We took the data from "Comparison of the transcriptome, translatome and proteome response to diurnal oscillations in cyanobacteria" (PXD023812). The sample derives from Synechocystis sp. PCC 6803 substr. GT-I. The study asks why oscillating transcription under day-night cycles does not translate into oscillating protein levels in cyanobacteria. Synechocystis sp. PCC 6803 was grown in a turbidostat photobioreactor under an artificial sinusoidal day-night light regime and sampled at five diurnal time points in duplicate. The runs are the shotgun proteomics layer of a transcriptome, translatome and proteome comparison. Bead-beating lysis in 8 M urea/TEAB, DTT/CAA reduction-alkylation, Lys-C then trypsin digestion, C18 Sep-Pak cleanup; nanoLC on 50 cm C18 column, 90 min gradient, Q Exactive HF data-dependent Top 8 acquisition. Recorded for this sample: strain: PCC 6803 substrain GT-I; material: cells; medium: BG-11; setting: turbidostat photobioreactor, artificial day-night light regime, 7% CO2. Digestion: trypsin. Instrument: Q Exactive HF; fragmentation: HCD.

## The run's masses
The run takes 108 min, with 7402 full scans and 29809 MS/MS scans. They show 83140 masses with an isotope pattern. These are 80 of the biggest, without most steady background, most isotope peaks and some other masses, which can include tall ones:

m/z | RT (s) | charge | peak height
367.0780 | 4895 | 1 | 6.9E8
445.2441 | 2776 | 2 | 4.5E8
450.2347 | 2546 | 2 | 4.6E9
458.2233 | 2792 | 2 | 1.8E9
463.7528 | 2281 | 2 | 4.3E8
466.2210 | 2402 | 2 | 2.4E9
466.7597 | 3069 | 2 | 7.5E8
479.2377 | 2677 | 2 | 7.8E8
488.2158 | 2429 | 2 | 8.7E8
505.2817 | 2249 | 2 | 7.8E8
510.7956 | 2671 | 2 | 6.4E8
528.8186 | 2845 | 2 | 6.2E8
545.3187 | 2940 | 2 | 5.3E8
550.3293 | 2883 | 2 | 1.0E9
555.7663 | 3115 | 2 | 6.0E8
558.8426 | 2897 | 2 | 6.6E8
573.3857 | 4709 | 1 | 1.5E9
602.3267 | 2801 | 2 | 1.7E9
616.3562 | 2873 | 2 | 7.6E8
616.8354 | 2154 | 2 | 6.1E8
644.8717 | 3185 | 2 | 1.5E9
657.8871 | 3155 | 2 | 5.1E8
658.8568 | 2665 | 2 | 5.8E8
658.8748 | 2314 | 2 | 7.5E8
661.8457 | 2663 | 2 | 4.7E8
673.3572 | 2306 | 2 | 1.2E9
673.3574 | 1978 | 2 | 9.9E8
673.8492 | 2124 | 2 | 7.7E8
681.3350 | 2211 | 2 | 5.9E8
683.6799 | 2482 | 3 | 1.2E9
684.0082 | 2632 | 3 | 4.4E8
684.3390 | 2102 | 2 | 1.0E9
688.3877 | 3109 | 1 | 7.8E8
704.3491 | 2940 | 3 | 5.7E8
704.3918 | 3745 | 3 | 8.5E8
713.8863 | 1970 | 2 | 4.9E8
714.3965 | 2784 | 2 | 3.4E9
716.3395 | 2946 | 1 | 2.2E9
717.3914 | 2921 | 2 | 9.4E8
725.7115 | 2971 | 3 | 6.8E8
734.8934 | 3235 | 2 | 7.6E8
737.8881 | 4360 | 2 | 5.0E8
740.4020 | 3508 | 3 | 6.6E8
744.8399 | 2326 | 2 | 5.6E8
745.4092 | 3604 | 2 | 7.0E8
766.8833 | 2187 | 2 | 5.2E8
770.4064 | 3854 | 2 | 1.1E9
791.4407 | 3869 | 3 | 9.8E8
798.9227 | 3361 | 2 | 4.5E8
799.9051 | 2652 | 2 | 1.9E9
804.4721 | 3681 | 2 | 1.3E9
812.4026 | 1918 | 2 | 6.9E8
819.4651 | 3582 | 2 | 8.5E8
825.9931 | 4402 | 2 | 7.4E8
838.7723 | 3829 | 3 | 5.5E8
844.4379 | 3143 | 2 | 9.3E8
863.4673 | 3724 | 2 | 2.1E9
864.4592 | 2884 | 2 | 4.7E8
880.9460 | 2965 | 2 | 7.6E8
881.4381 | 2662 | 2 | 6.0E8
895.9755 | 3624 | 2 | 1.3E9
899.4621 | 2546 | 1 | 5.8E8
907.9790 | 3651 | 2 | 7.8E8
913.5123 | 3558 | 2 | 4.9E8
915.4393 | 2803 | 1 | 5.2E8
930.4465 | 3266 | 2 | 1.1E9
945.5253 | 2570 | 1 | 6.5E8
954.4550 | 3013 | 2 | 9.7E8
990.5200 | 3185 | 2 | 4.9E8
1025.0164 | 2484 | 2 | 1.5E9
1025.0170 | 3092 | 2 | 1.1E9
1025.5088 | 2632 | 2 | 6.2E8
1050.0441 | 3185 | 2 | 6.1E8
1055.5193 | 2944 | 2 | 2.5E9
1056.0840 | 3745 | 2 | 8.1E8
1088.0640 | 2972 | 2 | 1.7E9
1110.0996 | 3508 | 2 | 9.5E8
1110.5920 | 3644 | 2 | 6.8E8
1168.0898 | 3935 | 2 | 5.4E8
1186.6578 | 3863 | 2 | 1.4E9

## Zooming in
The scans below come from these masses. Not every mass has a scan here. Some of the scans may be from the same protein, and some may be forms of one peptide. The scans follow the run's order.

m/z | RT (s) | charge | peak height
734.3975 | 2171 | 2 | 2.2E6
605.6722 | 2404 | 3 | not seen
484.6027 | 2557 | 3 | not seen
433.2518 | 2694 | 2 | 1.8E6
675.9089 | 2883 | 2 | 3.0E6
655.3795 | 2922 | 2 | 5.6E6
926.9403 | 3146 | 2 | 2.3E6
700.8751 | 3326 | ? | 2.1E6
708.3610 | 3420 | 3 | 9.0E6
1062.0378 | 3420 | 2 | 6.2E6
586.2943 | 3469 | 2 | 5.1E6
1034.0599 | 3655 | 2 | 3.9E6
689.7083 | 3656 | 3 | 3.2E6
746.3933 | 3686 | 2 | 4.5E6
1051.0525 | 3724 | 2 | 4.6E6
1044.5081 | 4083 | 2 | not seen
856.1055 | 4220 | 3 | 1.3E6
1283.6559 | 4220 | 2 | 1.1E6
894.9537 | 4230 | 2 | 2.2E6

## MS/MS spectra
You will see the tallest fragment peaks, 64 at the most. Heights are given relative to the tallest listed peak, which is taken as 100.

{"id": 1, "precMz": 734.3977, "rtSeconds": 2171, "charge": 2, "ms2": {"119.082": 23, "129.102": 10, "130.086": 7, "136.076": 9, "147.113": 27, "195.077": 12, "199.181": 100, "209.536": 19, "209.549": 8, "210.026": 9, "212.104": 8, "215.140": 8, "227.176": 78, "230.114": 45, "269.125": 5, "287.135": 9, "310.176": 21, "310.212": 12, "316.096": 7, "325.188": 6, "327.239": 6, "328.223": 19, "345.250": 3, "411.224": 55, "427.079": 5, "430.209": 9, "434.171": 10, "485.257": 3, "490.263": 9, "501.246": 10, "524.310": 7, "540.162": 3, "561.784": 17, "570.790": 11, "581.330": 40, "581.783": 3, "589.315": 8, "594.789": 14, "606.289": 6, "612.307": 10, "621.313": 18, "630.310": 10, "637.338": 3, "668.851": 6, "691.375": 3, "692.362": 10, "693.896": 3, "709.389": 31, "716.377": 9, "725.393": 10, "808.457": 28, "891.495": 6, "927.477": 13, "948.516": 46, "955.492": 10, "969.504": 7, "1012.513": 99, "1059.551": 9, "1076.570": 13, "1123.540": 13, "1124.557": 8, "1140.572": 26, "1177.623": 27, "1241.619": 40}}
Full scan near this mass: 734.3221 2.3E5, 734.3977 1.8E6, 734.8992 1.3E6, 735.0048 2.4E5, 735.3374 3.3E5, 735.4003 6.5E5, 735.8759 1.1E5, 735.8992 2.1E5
Sequences that fit:
- LLTQGM[+15.9949]VQGITYK - 0.99
From: Leucine--tRNA ligase (leuS, P73274)
Peaks accounted for:
y1 147.113
y2 310.176
y3 411.224
y4 524.310
y5 581.330
y6 709.389
y7 808.457
y8 955.492
y9 1012.513
y10 1140.572
y10++ 570.790
y11 1241.619
y11++ 621.313
b2 227.176
b3 328.223
y1-H2O 129.102
y1-NH3 130.086
y6-H2O 691.375
y6-NH3 692.362
y8-CH4SO 891.495
y9-CH4SO 948.516
y10-CH4SO 1076.570
y10-NH3 1123.540
y10-H2O++ 561.784
y11-CH4SO 1177.623
y11-CH4SO++ 589.315
y11-H2O++ 612.307
y12-H2O++ 668.851
b3-H2O 310.212
a2 199.181
precursor-H2O++ 725.393
internal TQ-H2O 212.104
internal LT 215.140
internal TQ 230.114
internal TQG-H2O 269.125
internal TQG 287.135
internal TQGM[+15.9949] 434.171
imm(Y) 136.076

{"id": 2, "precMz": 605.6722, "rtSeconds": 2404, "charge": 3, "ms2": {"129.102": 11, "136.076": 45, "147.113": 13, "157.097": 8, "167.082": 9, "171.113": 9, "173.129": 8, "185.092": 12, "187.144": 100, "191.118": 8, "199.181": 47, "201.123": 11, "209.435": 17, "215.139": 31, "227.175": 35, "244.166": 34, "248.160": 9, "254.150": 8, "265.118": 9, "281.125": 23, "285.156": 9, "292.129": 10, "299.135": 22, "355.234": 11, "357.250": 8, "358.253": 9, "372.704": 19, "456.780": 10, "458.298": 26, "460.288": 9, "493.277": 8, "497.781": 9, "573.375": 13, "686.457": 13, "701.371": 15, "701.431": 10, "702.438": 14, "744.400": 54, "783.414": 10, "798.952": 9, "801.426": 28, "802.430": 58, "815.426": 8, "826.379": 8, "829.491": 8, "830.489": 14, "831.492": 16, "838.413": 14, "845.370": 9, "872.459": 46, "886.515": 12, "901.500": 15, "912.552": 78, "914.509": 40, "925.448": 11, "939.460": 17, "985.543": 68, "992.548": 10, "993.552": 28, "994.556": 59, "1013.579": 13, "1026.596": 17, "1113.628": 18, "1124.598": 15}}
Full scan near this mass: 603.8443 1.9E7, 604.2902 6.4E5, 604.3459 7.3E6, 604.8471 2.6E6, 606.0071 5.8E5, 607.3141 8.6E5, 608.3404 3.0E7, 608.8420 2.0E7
Sequences that fit:
- FAVRPETLVTNEPLTK - 0.99
From: Leucine--tRNA ligase (leuS, P73274)
Peaks accounted for:
y1 147.113
y2 248.160
y4 458.298
y7 802.430
y8 901.500
y14++ 798.952
b7 801.426
b8 914.509
b9 1013.579
y1-H2O 129.102
b7-H2O 783.414
a2 191.118
a8 886.515

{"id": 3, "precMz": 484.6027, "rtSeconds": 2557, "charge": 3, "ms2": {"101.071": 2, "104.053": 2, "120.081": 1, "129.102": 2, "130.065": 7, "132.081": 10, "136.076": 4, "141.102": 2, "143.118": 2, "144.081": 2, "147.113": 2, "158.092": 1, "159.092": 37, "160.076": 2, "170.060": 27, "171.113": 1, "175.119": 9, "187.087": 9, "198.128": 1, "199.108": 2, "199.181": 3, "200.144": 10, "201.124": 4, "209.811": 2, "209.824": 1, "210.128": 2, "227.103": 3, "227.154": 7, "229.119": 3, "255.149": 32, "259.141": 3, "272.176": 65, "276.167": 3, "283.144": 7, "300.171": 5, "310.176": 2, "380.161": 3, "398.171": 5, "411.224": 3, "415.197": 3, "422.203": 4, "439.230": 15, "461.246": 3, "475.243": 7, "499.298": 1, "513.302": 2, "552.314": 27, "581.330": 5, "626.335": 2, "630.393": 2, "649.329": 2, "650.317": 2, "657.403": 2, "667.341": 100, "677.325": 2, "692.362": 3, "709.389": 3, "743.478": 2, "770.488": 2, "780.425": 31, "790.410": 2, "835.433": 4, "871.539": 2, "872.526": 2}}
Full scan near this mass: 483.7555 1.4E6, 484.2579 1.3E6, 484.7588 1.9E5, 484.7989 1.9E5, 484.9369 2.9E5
Relative to scan 1, this peptide measures about 15.99 Da lighter. The peaks in common include that scan's y1, y2, y3, y5 and y6.
Sequences that fit:
- LLTQGMVQGITYK - 0.90
From: Leucine--tRNA ligase (leuS, P73274)
Peaks accounted for:
y1 147.113
y2 310.176
y3 411.224
y5 581.330
y6 709.389
b5 513.302
y1-H2O 129.102
y6-NH3 692.362
y8-H2O++ 461.246
b6-H2O 626.335
a2 199.181
imm(Q) 101.071
imm(M) 104.053
imm(Y) 136.076
Likely also present: WIDIYTR, 2+, precursor 483.76. Ions: y1 175.119, y2 276.167, b2 300.171, b3 415.197, y3 439.230, y4 552.314, y5 667.341, y6 780.425

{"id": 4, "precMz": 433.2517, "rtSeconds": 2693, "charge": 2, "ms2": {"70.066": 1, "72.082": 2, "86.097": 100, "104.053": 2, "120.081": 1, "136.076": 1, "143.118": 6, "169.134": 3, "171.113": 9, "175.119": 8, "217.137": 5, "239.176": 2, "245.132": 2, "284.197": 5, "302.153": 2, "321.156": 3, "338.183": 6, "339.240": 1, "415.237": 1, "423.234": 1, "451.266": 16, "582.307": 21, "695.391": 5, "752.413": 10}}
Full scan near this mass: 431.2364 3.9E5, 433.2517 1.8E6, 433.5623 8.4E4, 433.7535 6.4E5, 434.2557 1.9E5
Sequences that fit:
- LGLMLYR - 0.99
From: Sll0602 protein (sll0602, Q55726)
Peaks accounted for:
y1 175.119
y2 338.183
y3 451.266
y4 582.307
y5 695.391
y6 752.413
b2 171.113
b3 284.197
b4 415.237
y2-NH3 321.156
a2 143.118
internal LM-CO 217.137
internal LM 245.132
internal GLM 302.153
imm(L/I) 86.097
imm(M) 104.053
imm(Y) 136.076

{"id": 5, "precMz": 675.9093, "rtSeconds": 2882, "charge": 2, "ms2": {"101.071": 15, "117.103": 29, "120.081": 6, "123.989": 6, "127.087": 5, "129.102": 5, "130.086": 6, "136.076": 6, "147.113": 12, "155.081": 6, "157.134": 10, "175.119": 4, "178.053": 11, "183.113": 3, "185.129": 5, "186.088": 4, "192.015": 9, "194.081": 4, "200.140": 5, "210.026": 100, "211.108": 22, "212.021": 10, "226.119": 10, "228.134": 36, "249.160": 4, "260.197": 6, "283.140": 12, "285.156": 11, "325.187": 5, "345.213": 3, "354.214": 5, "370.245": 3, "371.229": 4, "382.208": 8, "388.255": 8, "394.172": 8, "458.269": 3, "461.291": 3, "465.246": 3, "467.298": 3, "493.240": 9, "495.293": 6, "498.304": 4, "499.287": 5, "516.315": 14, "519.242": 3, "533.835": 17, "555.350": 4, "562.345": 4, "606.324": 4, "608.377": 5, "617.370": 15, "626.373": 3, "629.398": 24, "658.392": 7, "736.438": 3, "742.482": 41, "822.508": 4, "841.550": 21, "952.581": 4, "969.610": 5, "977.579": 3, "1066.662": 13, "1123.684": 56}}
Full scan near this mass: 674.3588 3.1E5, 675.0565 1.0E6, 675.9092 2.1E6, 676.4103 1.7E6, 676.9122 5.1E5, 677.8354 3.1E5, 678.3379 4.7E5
Sequences that fit:
- VQGPQVLLQQLK - 0.99
From: Sll0602 protein (sll0602, Q55726)
Peaks accounted for:
y1 147.113
y2 260.197
y3 388.255
y4 516.315
y5 629.398
y6 742.482
y7 841.550
y8 969.610
y9 1066.662
y9++ 533.835
y10 1123.684
y10++ 562.345
y11++ 626.373
b2 228.134
b3 285.156
b4 382.208
y1-H2O 129.102
y1-NH3 130.086
y3-H2O 370.245
y3-NH3 371.229
y4-H2O 498.304
y4-NH3 499.287
y8-NH3 952.581
b2-NH3 211.108
b5-NH3 493.240
a2 200.140
a4 354.214
internal GP-CO 127.087
internal GP 155.081
internal QG 186.088
internal PQ 226.119
internal QGP 283.140
internal PQV 325.187
imm(Q) 101.071

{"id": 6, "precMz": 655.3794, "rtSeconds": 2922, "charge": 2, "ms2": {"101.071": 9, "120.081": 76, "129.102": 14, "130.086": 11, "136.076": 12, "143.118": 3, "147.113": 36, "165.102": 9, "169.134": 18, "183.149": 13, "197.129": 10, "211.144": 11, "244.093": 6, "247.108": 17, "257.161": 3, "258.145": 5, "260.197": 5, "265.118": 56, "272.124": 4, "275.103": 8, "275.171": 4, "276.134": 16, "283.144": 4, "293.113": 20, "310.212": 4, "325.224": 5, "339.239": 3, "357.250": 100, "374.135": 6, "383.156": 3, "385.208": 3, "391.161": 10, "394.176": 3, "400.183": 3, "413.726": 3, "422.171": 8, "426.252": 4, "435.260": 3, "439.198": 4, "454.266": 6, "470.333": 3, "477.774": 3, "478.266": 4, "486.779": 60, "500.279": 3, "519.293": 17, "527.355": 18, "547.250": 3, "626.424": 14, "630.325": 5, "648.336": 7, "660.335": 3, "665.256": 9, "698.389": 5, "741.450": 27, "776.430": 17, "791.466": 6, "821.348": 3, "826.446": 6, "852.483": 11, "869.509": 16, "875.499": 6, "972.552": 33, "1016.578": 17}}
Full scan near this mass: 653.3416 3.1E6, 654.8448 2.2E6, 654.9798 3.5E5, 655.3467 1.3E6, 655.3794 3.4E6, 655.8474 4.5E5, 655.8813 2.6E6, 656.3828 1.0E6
Sequences that fit:
- [-17.0265]-QLIPVKEPFQK - 0.99
From: Leucine--tRNA ligase (leuS, P73274)
Peaks accounted for:
y1 147.113
y2 275.171
y4 519.293
y5 648.336
y6 776.430
y7 875.499
y8 972.552
y8++ 486.779
b4 435.260
b7 791.466
y1-H2O 129.102
y1-NH3 130.086
y2-H2O 257.161
y2-NH3 258.145
y5-H2O 630.325
y8-H2O++ 477.774
y8-NH3++ 478.266
a2 197.129
a3 310.212
internal PVK 325.224
internal PVKE 454.266
internal PVKEPF 698.389
imm(Q) 101.071
imm(F) 120.081
Likely also present: EYFQDVGIPIK, 2+, precursor 654.85. Ions: y2 260.197, b2 293.113, y3 357.250, y4 470.333, y5 527.355, y6 626.424, y7 741.450, y8 869.509, y9 1016.578

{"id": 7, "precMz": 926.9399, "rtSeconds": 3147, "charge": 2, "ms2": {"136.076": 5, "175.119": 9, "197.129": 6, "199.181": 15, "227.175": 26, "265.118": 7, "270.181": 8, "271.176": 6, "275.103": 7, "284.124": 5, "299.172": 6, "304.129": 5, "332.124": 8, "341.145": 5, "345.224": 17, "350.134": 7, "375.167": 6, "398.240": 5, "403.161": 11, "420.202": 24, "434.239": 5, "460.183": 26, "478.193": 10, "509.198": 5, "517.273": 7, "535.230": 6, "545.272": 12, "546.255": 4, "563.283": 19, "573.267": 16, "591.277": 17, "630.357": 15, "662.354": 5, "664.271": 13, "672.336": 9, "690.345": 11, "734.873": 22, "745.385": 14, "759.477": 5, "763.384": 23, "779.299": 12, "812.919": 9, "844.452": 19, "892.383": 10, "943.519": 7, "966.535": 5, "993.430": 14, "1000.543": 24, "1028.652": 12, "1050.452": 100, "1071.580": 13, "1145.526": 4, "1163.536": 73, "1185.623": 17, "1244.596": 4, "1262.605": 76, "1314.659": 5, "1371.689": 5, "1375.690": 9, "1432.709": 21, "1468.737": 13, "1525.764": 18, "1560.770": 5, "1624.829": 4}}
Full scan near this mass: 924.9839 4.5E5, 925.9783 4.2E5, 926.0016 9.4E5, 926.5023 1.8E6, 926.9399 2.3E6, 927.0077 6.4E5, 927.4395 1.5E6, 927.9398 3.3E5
Sequences that fit:
- EYGAGIVIGTIDEDGMGR - 0.99
From: Methionine synthase (metH, Q55786)
Peaks accounted for:
y1 175.119
y4 420.202
y5 535.230
y6 664.271
y7 779.299
y8 892.383
y9 993.430
y10 1050.452
y11 1163.536
y12 1262.605
y13 1375.690
y14 1432.709
y16 1560.770
b3 350.134
b5 478.193
b6 591.277
b7 690.345
y11-H2O 1145.526
y12-H2O 1244.596
b2-H2O 275.103
b3-H2O 332.124
b4-H2O 403.161
b5-H2O 460.183
b6-H2O 573.267
b7-H2O 672.336
a2 265.118
a6 563.283
a7 662.354
internal GIV 270.181
internal GAGI 299.172
imm(Y) 136.076
Likely also present: ILVGPGENAGVVDLGDGLR, 2+, precursor 926.00. Ions: b2 227.175, y3 345.224, y5 517.273, y6 630.357, y7 745.385, y8 844.452, y9 943.519, y10 1000.543, y11 1071.580, y12 1185.623, y13 1314.659, y14 1371.689, y15 1468.737, y16 1525.764, y17 1624.829

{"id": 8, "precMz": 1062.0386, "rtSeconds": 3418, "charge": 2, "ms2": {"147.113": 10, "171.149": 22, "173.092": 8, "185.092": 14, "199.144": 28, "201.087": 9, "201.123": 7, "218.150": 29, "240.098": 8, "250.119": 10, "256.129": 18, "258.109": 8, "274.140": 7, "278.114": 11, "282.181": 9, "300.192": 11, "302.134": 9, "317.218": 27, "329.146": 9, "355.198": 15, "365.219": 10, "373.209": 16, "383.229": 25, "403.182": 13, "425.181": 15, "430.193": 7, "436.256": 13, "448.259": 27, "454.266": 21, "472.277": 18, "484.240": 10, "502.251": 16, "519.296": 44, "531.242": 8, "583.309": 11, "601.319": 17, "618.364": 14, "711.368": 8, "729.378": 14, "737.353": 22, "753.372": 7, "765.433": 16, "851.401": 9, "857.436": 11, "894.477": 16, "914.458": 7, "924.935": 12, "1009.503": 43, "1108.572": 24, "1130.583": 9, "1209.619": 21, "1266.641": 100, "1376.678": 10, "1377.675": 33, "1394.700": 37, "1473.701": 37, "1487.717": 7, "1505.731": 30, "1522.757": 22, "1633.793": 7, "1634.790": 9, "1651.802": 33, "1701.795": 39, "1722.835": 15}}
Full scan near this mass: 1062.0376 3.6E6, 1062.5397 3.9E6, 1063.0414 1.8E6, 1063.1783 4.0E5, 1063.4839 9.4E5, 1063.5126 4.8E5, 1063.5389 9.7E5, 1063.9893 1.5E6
Sequences that fit:
- VVTTAEQQGTVDEFVAMVAK - 0.99
From: Leucine--tRNA ligase (leuS, P73274)
Peaks accounted for:
y1 147.113
y2 218.150
y3 317.218
y4 448.259
y5 519.296
y6 618.364
y7 765.433
y8 894.477
y9 1009.503
y10 1108.572
y11 1209.619
y12 1266.641
y13 1394.700
y14 1522.757
y15 1651.802
y16 1722.835
b2 199.144
b3 300.192
b5 472.277
b6 601.319
b7 729.378
b8 857.436
b9 914.458
y2-NH3 201.123
y13-H2O 1376.678
y13-NH3 1377.675
y14-NH3++ 753.372
y15-H2O 1633.793
b3-H2O 282.181
b4-H2O 383.229
b5-H2O 454.266
b6-H2O 583.309
b7-H2O 711.368
a2 171.149
internal TA 173.092
internal AE 201.087
internal EQ-H2O 240.098
internal TTA-H2O 256.129
internal EQ 258.109
internal TTA 274.140
internal TAE 302.134
internal AEQ 329.146
internal VTTA 373.209
internal TTAE 403.182
internal TAEQ 430.193
y15-H2O iso1 1634.790

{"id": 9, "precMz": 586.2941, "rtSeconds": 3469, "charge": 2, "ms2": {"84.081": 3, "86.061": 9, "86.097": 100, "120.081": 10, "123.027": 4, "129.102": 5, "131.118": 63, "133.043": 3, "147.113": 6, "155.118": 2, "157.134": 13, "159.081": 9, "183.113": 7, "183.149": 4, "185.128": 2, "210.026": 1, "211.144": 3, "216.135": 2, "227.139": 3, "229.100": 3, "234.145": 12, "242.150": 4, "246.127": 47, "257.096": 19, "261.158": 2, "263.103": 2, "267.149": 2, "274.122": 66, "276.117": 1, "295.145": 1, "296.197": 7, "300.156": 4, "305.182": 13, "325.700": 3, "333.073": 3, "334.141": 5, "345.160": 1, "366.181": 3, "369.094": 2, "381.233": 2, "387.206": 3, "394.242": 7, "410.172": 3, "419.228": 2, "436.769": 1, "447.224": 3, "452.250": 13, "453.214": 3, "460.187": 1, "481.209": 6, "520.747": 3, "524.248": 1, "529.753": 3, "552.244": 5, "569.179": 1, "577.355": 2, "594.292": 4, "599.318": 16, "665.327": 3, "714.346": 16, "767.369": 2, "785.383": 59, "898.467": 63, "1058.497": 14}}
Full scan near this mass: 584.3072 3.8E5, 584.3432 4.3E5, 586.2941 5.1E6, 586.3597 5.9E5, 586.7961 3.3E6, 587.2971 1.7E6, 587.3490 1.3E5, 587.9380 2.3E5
Sequences that fit:
- LC[+57.0215]IADFFASK - 0.99
From: Methionine synthase (metH, Q55786)
Peaks accounted for:
y1 147.113
y2 234.145
y3 305.182
y4 452.250
y5 599.318
y6 714.346
y7 785.383
y8 898.467
y9 1058.497
y9++ 529.753
b2 274.122
b3 387.206
y1-H2O 129.102
y2-H2O 216.135
y7-H2O 767.369
y9-H2O++ 520.747
a2 246.127
internal IA-CO 157.134
internal IA 185.128
internal DF 263.103
internal FF-CO 267.149
internal FF 295.145
internal IAD 300.156
internal ADF 334.141
internal C[+57.0215]IA 345.160
internal FFA 366.181
internal DFF 410.172
internal IADF 447.224
internal FFAS 453.214
internal C[+57.0215]IAD 460.187
internal ADFF 481.209
imm(K-NH3) 84.081
imm(L/I) 86.097
imm(F) 120.081
imm(C(cam)) 133.043

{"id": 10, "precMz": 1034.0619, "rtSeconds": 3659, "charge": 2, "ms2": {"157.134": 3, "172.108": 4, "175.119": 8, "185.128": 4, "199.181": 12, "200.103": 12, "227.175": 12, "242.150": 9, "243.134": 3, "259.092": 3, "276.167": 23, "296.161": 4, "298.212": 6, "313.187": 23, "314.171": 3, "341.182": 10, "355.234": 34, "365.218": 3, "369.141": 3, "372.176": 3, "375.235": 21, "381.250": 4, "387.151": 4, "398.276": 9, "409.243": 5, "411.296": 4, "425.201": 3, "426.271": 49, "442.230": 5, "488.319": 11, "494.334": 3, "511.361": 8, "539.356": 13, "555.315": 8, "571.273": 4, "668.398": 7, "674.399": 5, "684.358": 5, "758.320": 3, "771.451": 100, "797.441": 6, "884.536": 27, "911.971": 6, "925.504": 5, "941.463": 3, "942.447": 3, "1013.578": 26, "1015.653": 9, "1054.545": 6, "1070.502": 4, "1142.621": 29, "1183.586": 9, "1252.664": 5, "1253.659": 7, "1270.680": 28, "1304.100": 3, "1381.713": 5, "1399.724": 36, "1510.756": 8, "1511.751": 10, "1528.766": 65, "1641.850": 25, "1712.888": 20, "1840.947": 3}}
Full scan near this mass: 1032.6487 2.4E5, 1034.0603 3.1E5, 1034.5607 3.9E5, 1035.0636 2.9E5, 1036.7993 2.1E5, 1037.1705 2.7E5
Sequences that fit:
- ILQAIEEQEELPWLVTR - 0.99
From: Sll1897 protein (sll1897, P74098)
Peaks accounted for:
y1 175.119
y2 276.167
y3 375.235
y4 488.319
y5 674.399
y6 771.451
y7 884.536
y8 1013.578
y9 1142.621
y10 1270.680
y11 1399.724
y12 1528.766
y13 1641.850
y14 1712.888
y15 1840.947
b2 227.175
b3 355.234
b4 426.271
b5 539.356
b6 668.398
b7 797.441
b8 925.504
b9 1054.545
b10 1183.586
y10-H2O 1252.664
y10-NH3 1253.659
y11-H2O 1381.713
y12-H2O 1510.756
y12-NH3 1511.751
y15-H2O++ 911.971
b4-NH3 409.243
a2 199.181
a4 398.276
a5 511.361
internal AI-CO 157.134
internal QA-CO 172.108
internal AI 185.128
internal QA 200.103
internal LQ 242.150
internal IE 243.134
internal EE 259.092
internal AIE-H2O 296.161
internal LQA 313.187
internal AIE 314.171
internal EEQ-H2O 369.141
internal IEE 372.176
internal EEQ 387.151
internal QAIE 442.230

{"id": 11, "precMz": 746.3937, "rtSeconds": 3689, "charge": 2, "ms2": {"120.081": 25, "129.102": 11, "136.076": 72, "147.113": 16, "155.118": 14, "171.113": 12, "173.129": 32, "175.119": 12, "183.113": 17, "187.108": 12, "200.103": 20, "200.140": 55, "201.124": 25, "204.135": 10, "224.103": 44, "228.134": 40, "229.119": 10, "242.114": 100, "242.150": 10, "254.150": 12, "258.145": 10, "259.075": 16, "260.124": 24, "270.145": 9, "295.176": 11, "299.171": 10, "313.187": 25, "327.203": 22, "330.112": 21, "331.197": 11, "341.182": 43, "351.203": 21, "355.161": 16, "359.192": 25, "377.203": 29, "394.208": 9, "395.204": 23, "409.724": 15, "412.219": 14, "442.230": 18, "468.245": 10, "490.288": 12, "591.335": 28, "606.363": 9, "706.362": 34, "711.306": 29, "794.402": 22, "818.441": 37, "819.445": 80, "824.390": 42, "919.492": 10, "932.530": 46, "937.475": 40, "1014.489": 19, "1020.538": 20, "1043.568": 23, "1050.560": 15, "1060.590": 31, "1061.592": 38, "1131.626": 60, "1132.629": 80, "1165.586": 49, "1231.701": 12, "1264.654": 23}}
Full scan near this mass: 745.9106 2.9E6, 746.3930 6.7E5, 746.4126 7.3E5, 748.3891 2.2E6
Sequences that fit:
- NLVDIILSNN[+0.9840]GYR - 0.95
- NLVDIILSN[+0.9840]NGYR - 0.05
Positional isomers that this scan does not fully resolve.
From: Methionine synthase (metH, Q55786)
Peaks accounted for (best match):
y1 175.119
y3 395.204
y6 711.306
y7 824.390
y8 937.475
y9 1050.560
y10 1165.586
y11 1264.654
b2 228.134
b3 327.203
b4 442.230
a2 200.140
imm(Y) 136.076

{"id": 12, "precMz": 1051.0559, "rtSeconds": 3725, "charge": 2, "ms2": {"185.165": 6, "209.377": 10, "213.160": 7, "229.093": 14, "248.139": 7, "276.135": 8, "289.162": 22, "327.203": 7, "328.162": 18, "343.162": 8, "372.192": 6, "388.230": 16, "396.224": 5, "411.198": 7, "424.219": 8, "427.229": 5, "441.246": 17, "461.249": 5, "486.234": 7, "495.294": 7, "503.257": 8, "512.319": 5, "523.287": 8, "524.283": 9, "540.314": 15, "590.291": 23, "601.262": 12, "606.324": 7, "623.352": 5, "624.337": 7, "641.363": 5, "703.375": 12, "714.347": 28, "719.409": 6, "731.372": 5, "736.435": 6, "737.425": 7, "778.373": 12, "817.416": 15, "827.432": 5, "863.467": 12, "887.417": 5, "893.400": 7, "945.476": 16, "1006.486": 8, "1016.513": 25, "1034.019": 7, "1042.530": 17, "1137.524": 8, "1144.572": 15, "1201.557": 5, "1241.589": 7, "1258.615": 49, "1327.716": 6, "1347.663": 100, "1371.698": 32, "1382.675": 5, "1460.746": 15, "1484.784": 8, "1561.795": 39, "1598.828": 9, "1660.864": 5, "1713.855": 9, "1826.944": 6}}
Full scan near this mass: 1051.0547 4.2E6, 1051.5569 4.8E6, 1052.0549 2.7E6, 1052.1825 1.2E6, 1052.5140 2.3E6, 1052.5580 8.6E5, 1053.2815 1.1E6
Sequences that fit:
- LVNNVTLPLMLDSTEWQK - 0.99
From: Methionine synthase (metH, Q55786)
Peaks accounted for:
y3 461.249
y4 590.291
y6 778.373
y7 893.400
y8 1006.486
y9 1137.524
y11 1347.663
y12 1460.746
y13 1561.795
y14 1660.864
b2 213.160
b3 327.203
b4 441.246
b5 540.314
b6 641.363
b16 1826.944
b4-NH3 424.219
b5-NH3 523.287
b6-H2O 623.352
b6-NH3 624.337
b7-H2O 736.435
b7-NH3 737.425
a2 185.165
a5 512.319
internal NN 229.093
internal VNN 328.162
internal VNNV 427.229
Likely also present: QFLDNLLNQAQNLSDVGGR, 2+, precursor 1051.53. Ions: b2 276.135, y3 289.162, y4 388.230, y5 503.257, y7 703.375, b6 731.372, y8 817.416, y9 945.476, y10 1016.513, y11 1144.572, y12 1258.615, y13 1371.698, y14 1484.784, y15 1598.828, y16 1713.855

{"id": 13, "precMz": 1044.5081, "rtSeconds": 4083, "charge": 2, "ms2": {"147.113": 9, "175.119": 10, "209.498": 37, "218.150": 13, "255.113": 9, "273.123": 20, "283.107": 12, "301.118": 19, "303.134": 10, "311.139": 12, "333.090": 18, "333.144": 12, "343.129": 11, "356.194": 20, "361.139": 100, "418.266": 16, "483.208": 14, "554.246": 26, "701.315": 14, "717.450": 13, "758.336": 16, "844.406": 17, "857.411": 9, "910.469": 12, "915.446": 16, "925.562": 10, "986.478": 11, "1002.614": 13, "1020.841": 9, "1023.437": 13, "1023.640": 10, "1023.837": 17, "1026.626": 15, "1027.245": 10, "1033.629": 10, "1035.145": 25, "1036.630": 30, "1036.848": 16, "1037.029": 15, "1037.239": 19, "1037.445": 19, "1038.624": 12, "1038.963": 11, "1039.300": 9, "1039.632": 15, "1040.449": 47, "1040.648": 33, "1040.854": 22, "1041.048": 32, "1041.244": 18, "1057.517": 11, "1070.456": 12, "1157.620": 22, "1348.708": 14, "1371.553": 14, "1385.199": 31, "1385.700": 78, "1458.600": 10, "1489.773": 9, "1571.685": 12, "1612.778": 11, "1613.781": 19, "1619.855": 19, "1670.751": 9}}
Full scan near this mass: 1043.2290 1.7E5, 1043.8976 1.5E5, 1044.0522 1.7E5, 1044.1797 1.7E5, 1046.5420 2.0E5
Sequences that fit:
- C[+39.9949]RDLLNAEDWDSLVSLAK - 0.30
From: Methionine synthase (metH, Q55786), if the peptide is right
Peaks accounted for:
y1 147.113
y2 218.150
y4 418.266
y7 717.450
b9 1070.456
b11 1371.553
b12 1458.600
b13 1571.685
b14 1670.751

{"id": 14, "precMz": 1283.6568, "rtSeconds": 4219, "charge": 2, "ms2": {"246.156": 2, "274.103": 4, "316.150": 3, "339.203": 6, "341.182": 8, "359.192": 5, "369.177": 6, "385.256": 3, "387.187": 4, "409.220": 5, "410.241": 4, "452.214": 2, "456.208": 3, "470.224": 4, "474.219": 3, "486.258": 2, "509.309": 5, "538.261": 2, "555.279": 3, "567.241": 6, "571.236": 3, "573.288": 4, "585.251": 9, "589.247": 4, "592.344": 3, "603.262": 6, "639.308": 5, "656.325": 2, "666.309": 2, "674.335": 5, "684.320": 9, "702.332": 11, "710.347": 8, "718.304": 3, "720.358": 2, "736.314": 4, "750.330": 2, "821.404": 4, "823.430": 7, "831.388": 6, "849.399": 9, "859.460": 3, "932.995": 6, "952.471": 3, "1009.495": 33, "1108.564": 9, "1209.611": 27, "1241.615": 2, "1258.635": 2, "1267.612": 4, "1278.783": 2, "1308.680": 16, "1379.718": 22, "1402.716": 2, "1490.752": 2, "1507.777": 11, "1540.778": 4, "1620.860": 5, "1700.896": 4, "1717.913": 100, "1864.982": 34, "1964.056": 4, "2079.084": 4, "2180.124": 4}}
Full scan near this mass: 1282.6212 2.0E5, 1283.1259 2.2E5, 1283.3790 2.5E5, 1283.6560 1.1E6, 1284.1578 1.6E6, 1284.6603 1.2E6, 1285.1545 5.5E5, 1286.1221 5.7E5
Sequences that fit:
- ESGITDVFPLQAVTVGEIATEYAR - 0.99
From: Methionine synthase (metH, Q55786)
Peaks accounted for:
y2 246.156
y3 409.220
y4 538.261
y5 639.308
y6 710.347
y7 823.430
y8 952.471
y9 1009.495
y10 1108.564
y11 1209.611
y12 1308.680
y13 1379.718
y14 1507.777
y15 1620.860
y16 1717.913
y16++ 859.460
y17 1864.982
y17++ 932.995
y18 1964.056
y19 2079.084
y20 2180.124
b3 274.103
b4 387.187
b6 603.262
b7 702.332
b8 849.399
b12 1258.635
y14-NH3 1490.752
y16-NH3 1700.896
b4-H2O 369.177
b5-H2O 470.224
b6-H2O 585.251
b7-H2O 684.320
b8-H2O 831.388
b12-NH3 1241.615
b15-NH3 1540.778
a4 359.192
a7 674.335
a8 821.404
internal TDV 316.150
internal PLQ 339.203
internal PLQA 410.241
internal PLQAV 509.309

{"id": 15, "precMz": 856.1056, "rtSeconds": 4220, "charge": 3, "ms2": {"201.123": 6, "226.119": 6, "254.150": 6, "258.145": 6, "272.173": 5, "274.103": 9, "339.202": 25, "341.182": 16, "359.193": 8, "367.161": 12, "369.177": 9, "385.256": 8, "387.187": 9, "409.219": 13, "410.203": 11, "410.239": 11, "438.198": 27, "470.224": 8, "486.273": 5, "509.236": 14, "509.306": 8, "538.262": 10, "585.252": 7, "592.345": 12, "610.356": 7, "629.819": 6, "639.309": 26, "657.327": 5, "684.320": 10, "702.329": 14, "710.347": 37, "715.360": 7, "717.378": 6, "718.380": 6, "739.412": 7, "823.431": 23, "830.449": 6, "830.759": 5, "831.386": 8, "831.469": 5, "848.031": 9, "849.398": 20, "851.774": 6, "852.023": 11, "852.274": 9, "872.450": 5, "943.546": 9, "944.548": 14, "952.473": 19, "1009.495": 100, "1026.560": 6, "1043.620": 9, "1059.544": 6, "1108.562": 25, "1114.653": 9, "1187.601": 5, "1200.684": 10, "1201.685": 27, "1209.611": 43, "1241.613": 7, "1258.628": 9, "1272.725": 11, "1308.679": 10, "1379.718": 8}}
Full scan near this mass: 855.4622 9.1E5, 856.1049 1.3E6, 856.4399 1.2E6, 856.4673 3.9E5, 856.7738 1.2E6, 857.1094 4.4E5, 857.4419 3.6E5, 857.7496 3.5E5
Same neutral mass as scan 14, at another charge and at about the same time. Shared peaks include that scan's y6, y7, y8, y9, y10, y11, y12 and y13.
Sequences that fit:
- ESGITDVFPLQAVTVGEIATEYAR - 0.99
From: Methionine synthase (metH, Q55786)
Peaks accounted for:
y3 409.219
y4 538.262
y5 639.309
y6 710.347
y7 823.431
y8 952.473
y9 1009.495
y10 1108.562
y11 1209.611
y12 1308.679
y13 1379.718
b3 274.103
b4 387.187
b7 702.329
b8 849.398
b10 1059.544
b11 1187.601
b12 1258.628
b4-H2O 369.177
b5-H2O 470.224
b6-H2O 585.252
b7-H2O 684.320
b8-H2O 831.386
b12-NH3 1241.613
a4 359.193
internal VT 201.123
internal SGI 258.145
internal PLQ 339.202
internal PLQA 410.239
internal FPLQ 486.273
internal PLQAV 509.306
internal PLQAVT 610.356

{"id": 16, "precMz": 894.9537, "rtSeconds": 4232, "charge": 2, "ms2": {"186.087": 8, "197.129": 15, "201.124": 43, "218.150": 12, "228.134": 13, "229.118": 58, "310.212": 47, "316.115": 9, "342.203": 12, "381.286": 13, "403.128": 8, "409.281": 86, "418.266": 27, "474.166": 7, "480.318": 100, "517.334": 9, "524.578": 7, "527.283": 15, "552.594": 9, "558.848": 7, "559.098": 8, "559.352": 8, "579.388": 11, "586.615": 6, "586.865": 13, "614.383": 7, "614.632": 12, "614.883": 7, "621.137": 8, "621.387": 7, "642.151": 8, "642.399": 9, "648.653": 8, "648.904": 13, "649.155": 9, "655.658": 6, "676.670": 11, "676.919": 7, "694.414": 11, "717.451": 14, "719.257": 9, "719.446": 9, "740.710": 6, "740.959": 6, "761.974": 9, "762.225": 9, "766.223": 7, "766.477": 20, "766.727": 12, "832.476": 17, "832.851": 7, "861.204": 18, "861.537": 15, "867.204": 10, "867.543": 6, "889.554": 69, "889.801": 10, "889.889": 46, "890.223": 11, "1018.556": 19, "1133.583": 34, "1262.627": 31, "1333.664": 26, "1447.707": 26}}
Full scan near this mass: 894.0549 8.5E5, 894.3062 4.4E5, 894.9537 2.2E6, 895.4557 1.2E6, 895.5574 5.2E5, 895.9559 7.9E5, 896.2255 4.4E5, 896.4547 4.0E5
Sequences that fit:
- DLLNAEDWDSLVSLAK - 0.99
From: Methionine synthase (metH, Q55786)
Peaks accounted for:
y2 218.150
y4 418.266
y5 517.334
y7 717.451
y8 832.476
y9 1018.556
y10 1133.583
y11 1262.627
y12 1333.664
y13 1447.707
b2 229.118
b3 342.203
b5 527.283
a2 201.124
internal AED 316.115

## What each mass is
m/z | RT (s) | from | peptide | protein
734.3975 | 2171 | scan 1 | LLTQGM[+15.9949]VQGITYK | leuS
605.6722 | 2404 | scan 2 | FAVRPETLVTNEPLTK | leuS
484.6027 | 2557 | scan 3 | LLTQGMVQGITYK | leuS
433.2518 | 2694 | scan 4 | LGLMLYR | Sll0602 protein (Q55726)
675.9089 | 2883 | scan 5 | VQGPQVLLQQLK | Sll0602 protein (Q55726)
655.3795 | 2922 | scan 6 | [-17.0265]-QLIPVKEPFQK | leuS
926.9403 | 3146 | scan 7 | EYGAGIVIGTIDEDGMGR | metH
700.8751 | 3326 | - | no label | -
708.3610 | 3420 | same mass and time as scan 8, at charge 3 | VVTTAEQQGTVDEFVAMVAK | leuS
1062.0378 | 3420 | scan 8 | VVTTAEQQGTVDEFVAMVAK | leuS
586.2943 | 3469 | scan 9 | LC[+57.0215]IADFFASK | metH
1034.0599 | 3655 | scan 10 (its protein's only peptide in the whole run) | ILQAIEEQEELPWLVTR | Sll1897 protein (P74098) (rests on one peptide)
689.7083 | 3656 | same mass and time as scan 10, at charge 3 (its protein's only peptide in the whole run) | ILQAIEEQEELPWLVTR | Sll1897 protein (P74098) (rests on one peptide)
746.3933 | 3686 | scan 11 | NLVDIILSNN[+0.9840]GYR (site uncertain) | metH
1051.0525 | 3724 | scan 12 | LVNNVTLPLMLDSTEWQK | metH
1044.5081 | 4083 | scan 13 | C[+39.9949]RDLLNAEDWDSLVSLAK (only a guess) | metH, if the peptide is right
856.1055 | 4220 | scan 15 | ESGITDVFPLQAVTVGEIATEYAR | metH
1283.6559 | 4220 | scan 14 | ESGITDVFPLQAVTVGEIATEYAR | metH
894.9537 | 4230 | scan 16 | DLLNAEDWDSLVSLAK | metH

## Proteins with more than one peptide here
- Scans 1, 2, 3, 6 and 8: 4 peptides of Leucine--tRNA ligase (leuS, P73274). These scans cover residues 271-290, 559-582 and 692-707 of its 869 residues.
- Scans 4 and 5: 2 peptides of Sll0602 protein (sll0602, Q55726). These scans cover residues 180-191 and 418-424 of its 691 residues.
- Scans 7, 9, 11, 12, 14, 15 and 16: 6 peptides of Methionine synthase (metH, Q55786). These scans cover residues 357-372, 404-421, 456-473, 742-754 and 1046-1079 of its 1195 residues. Scan 13 may belong here too.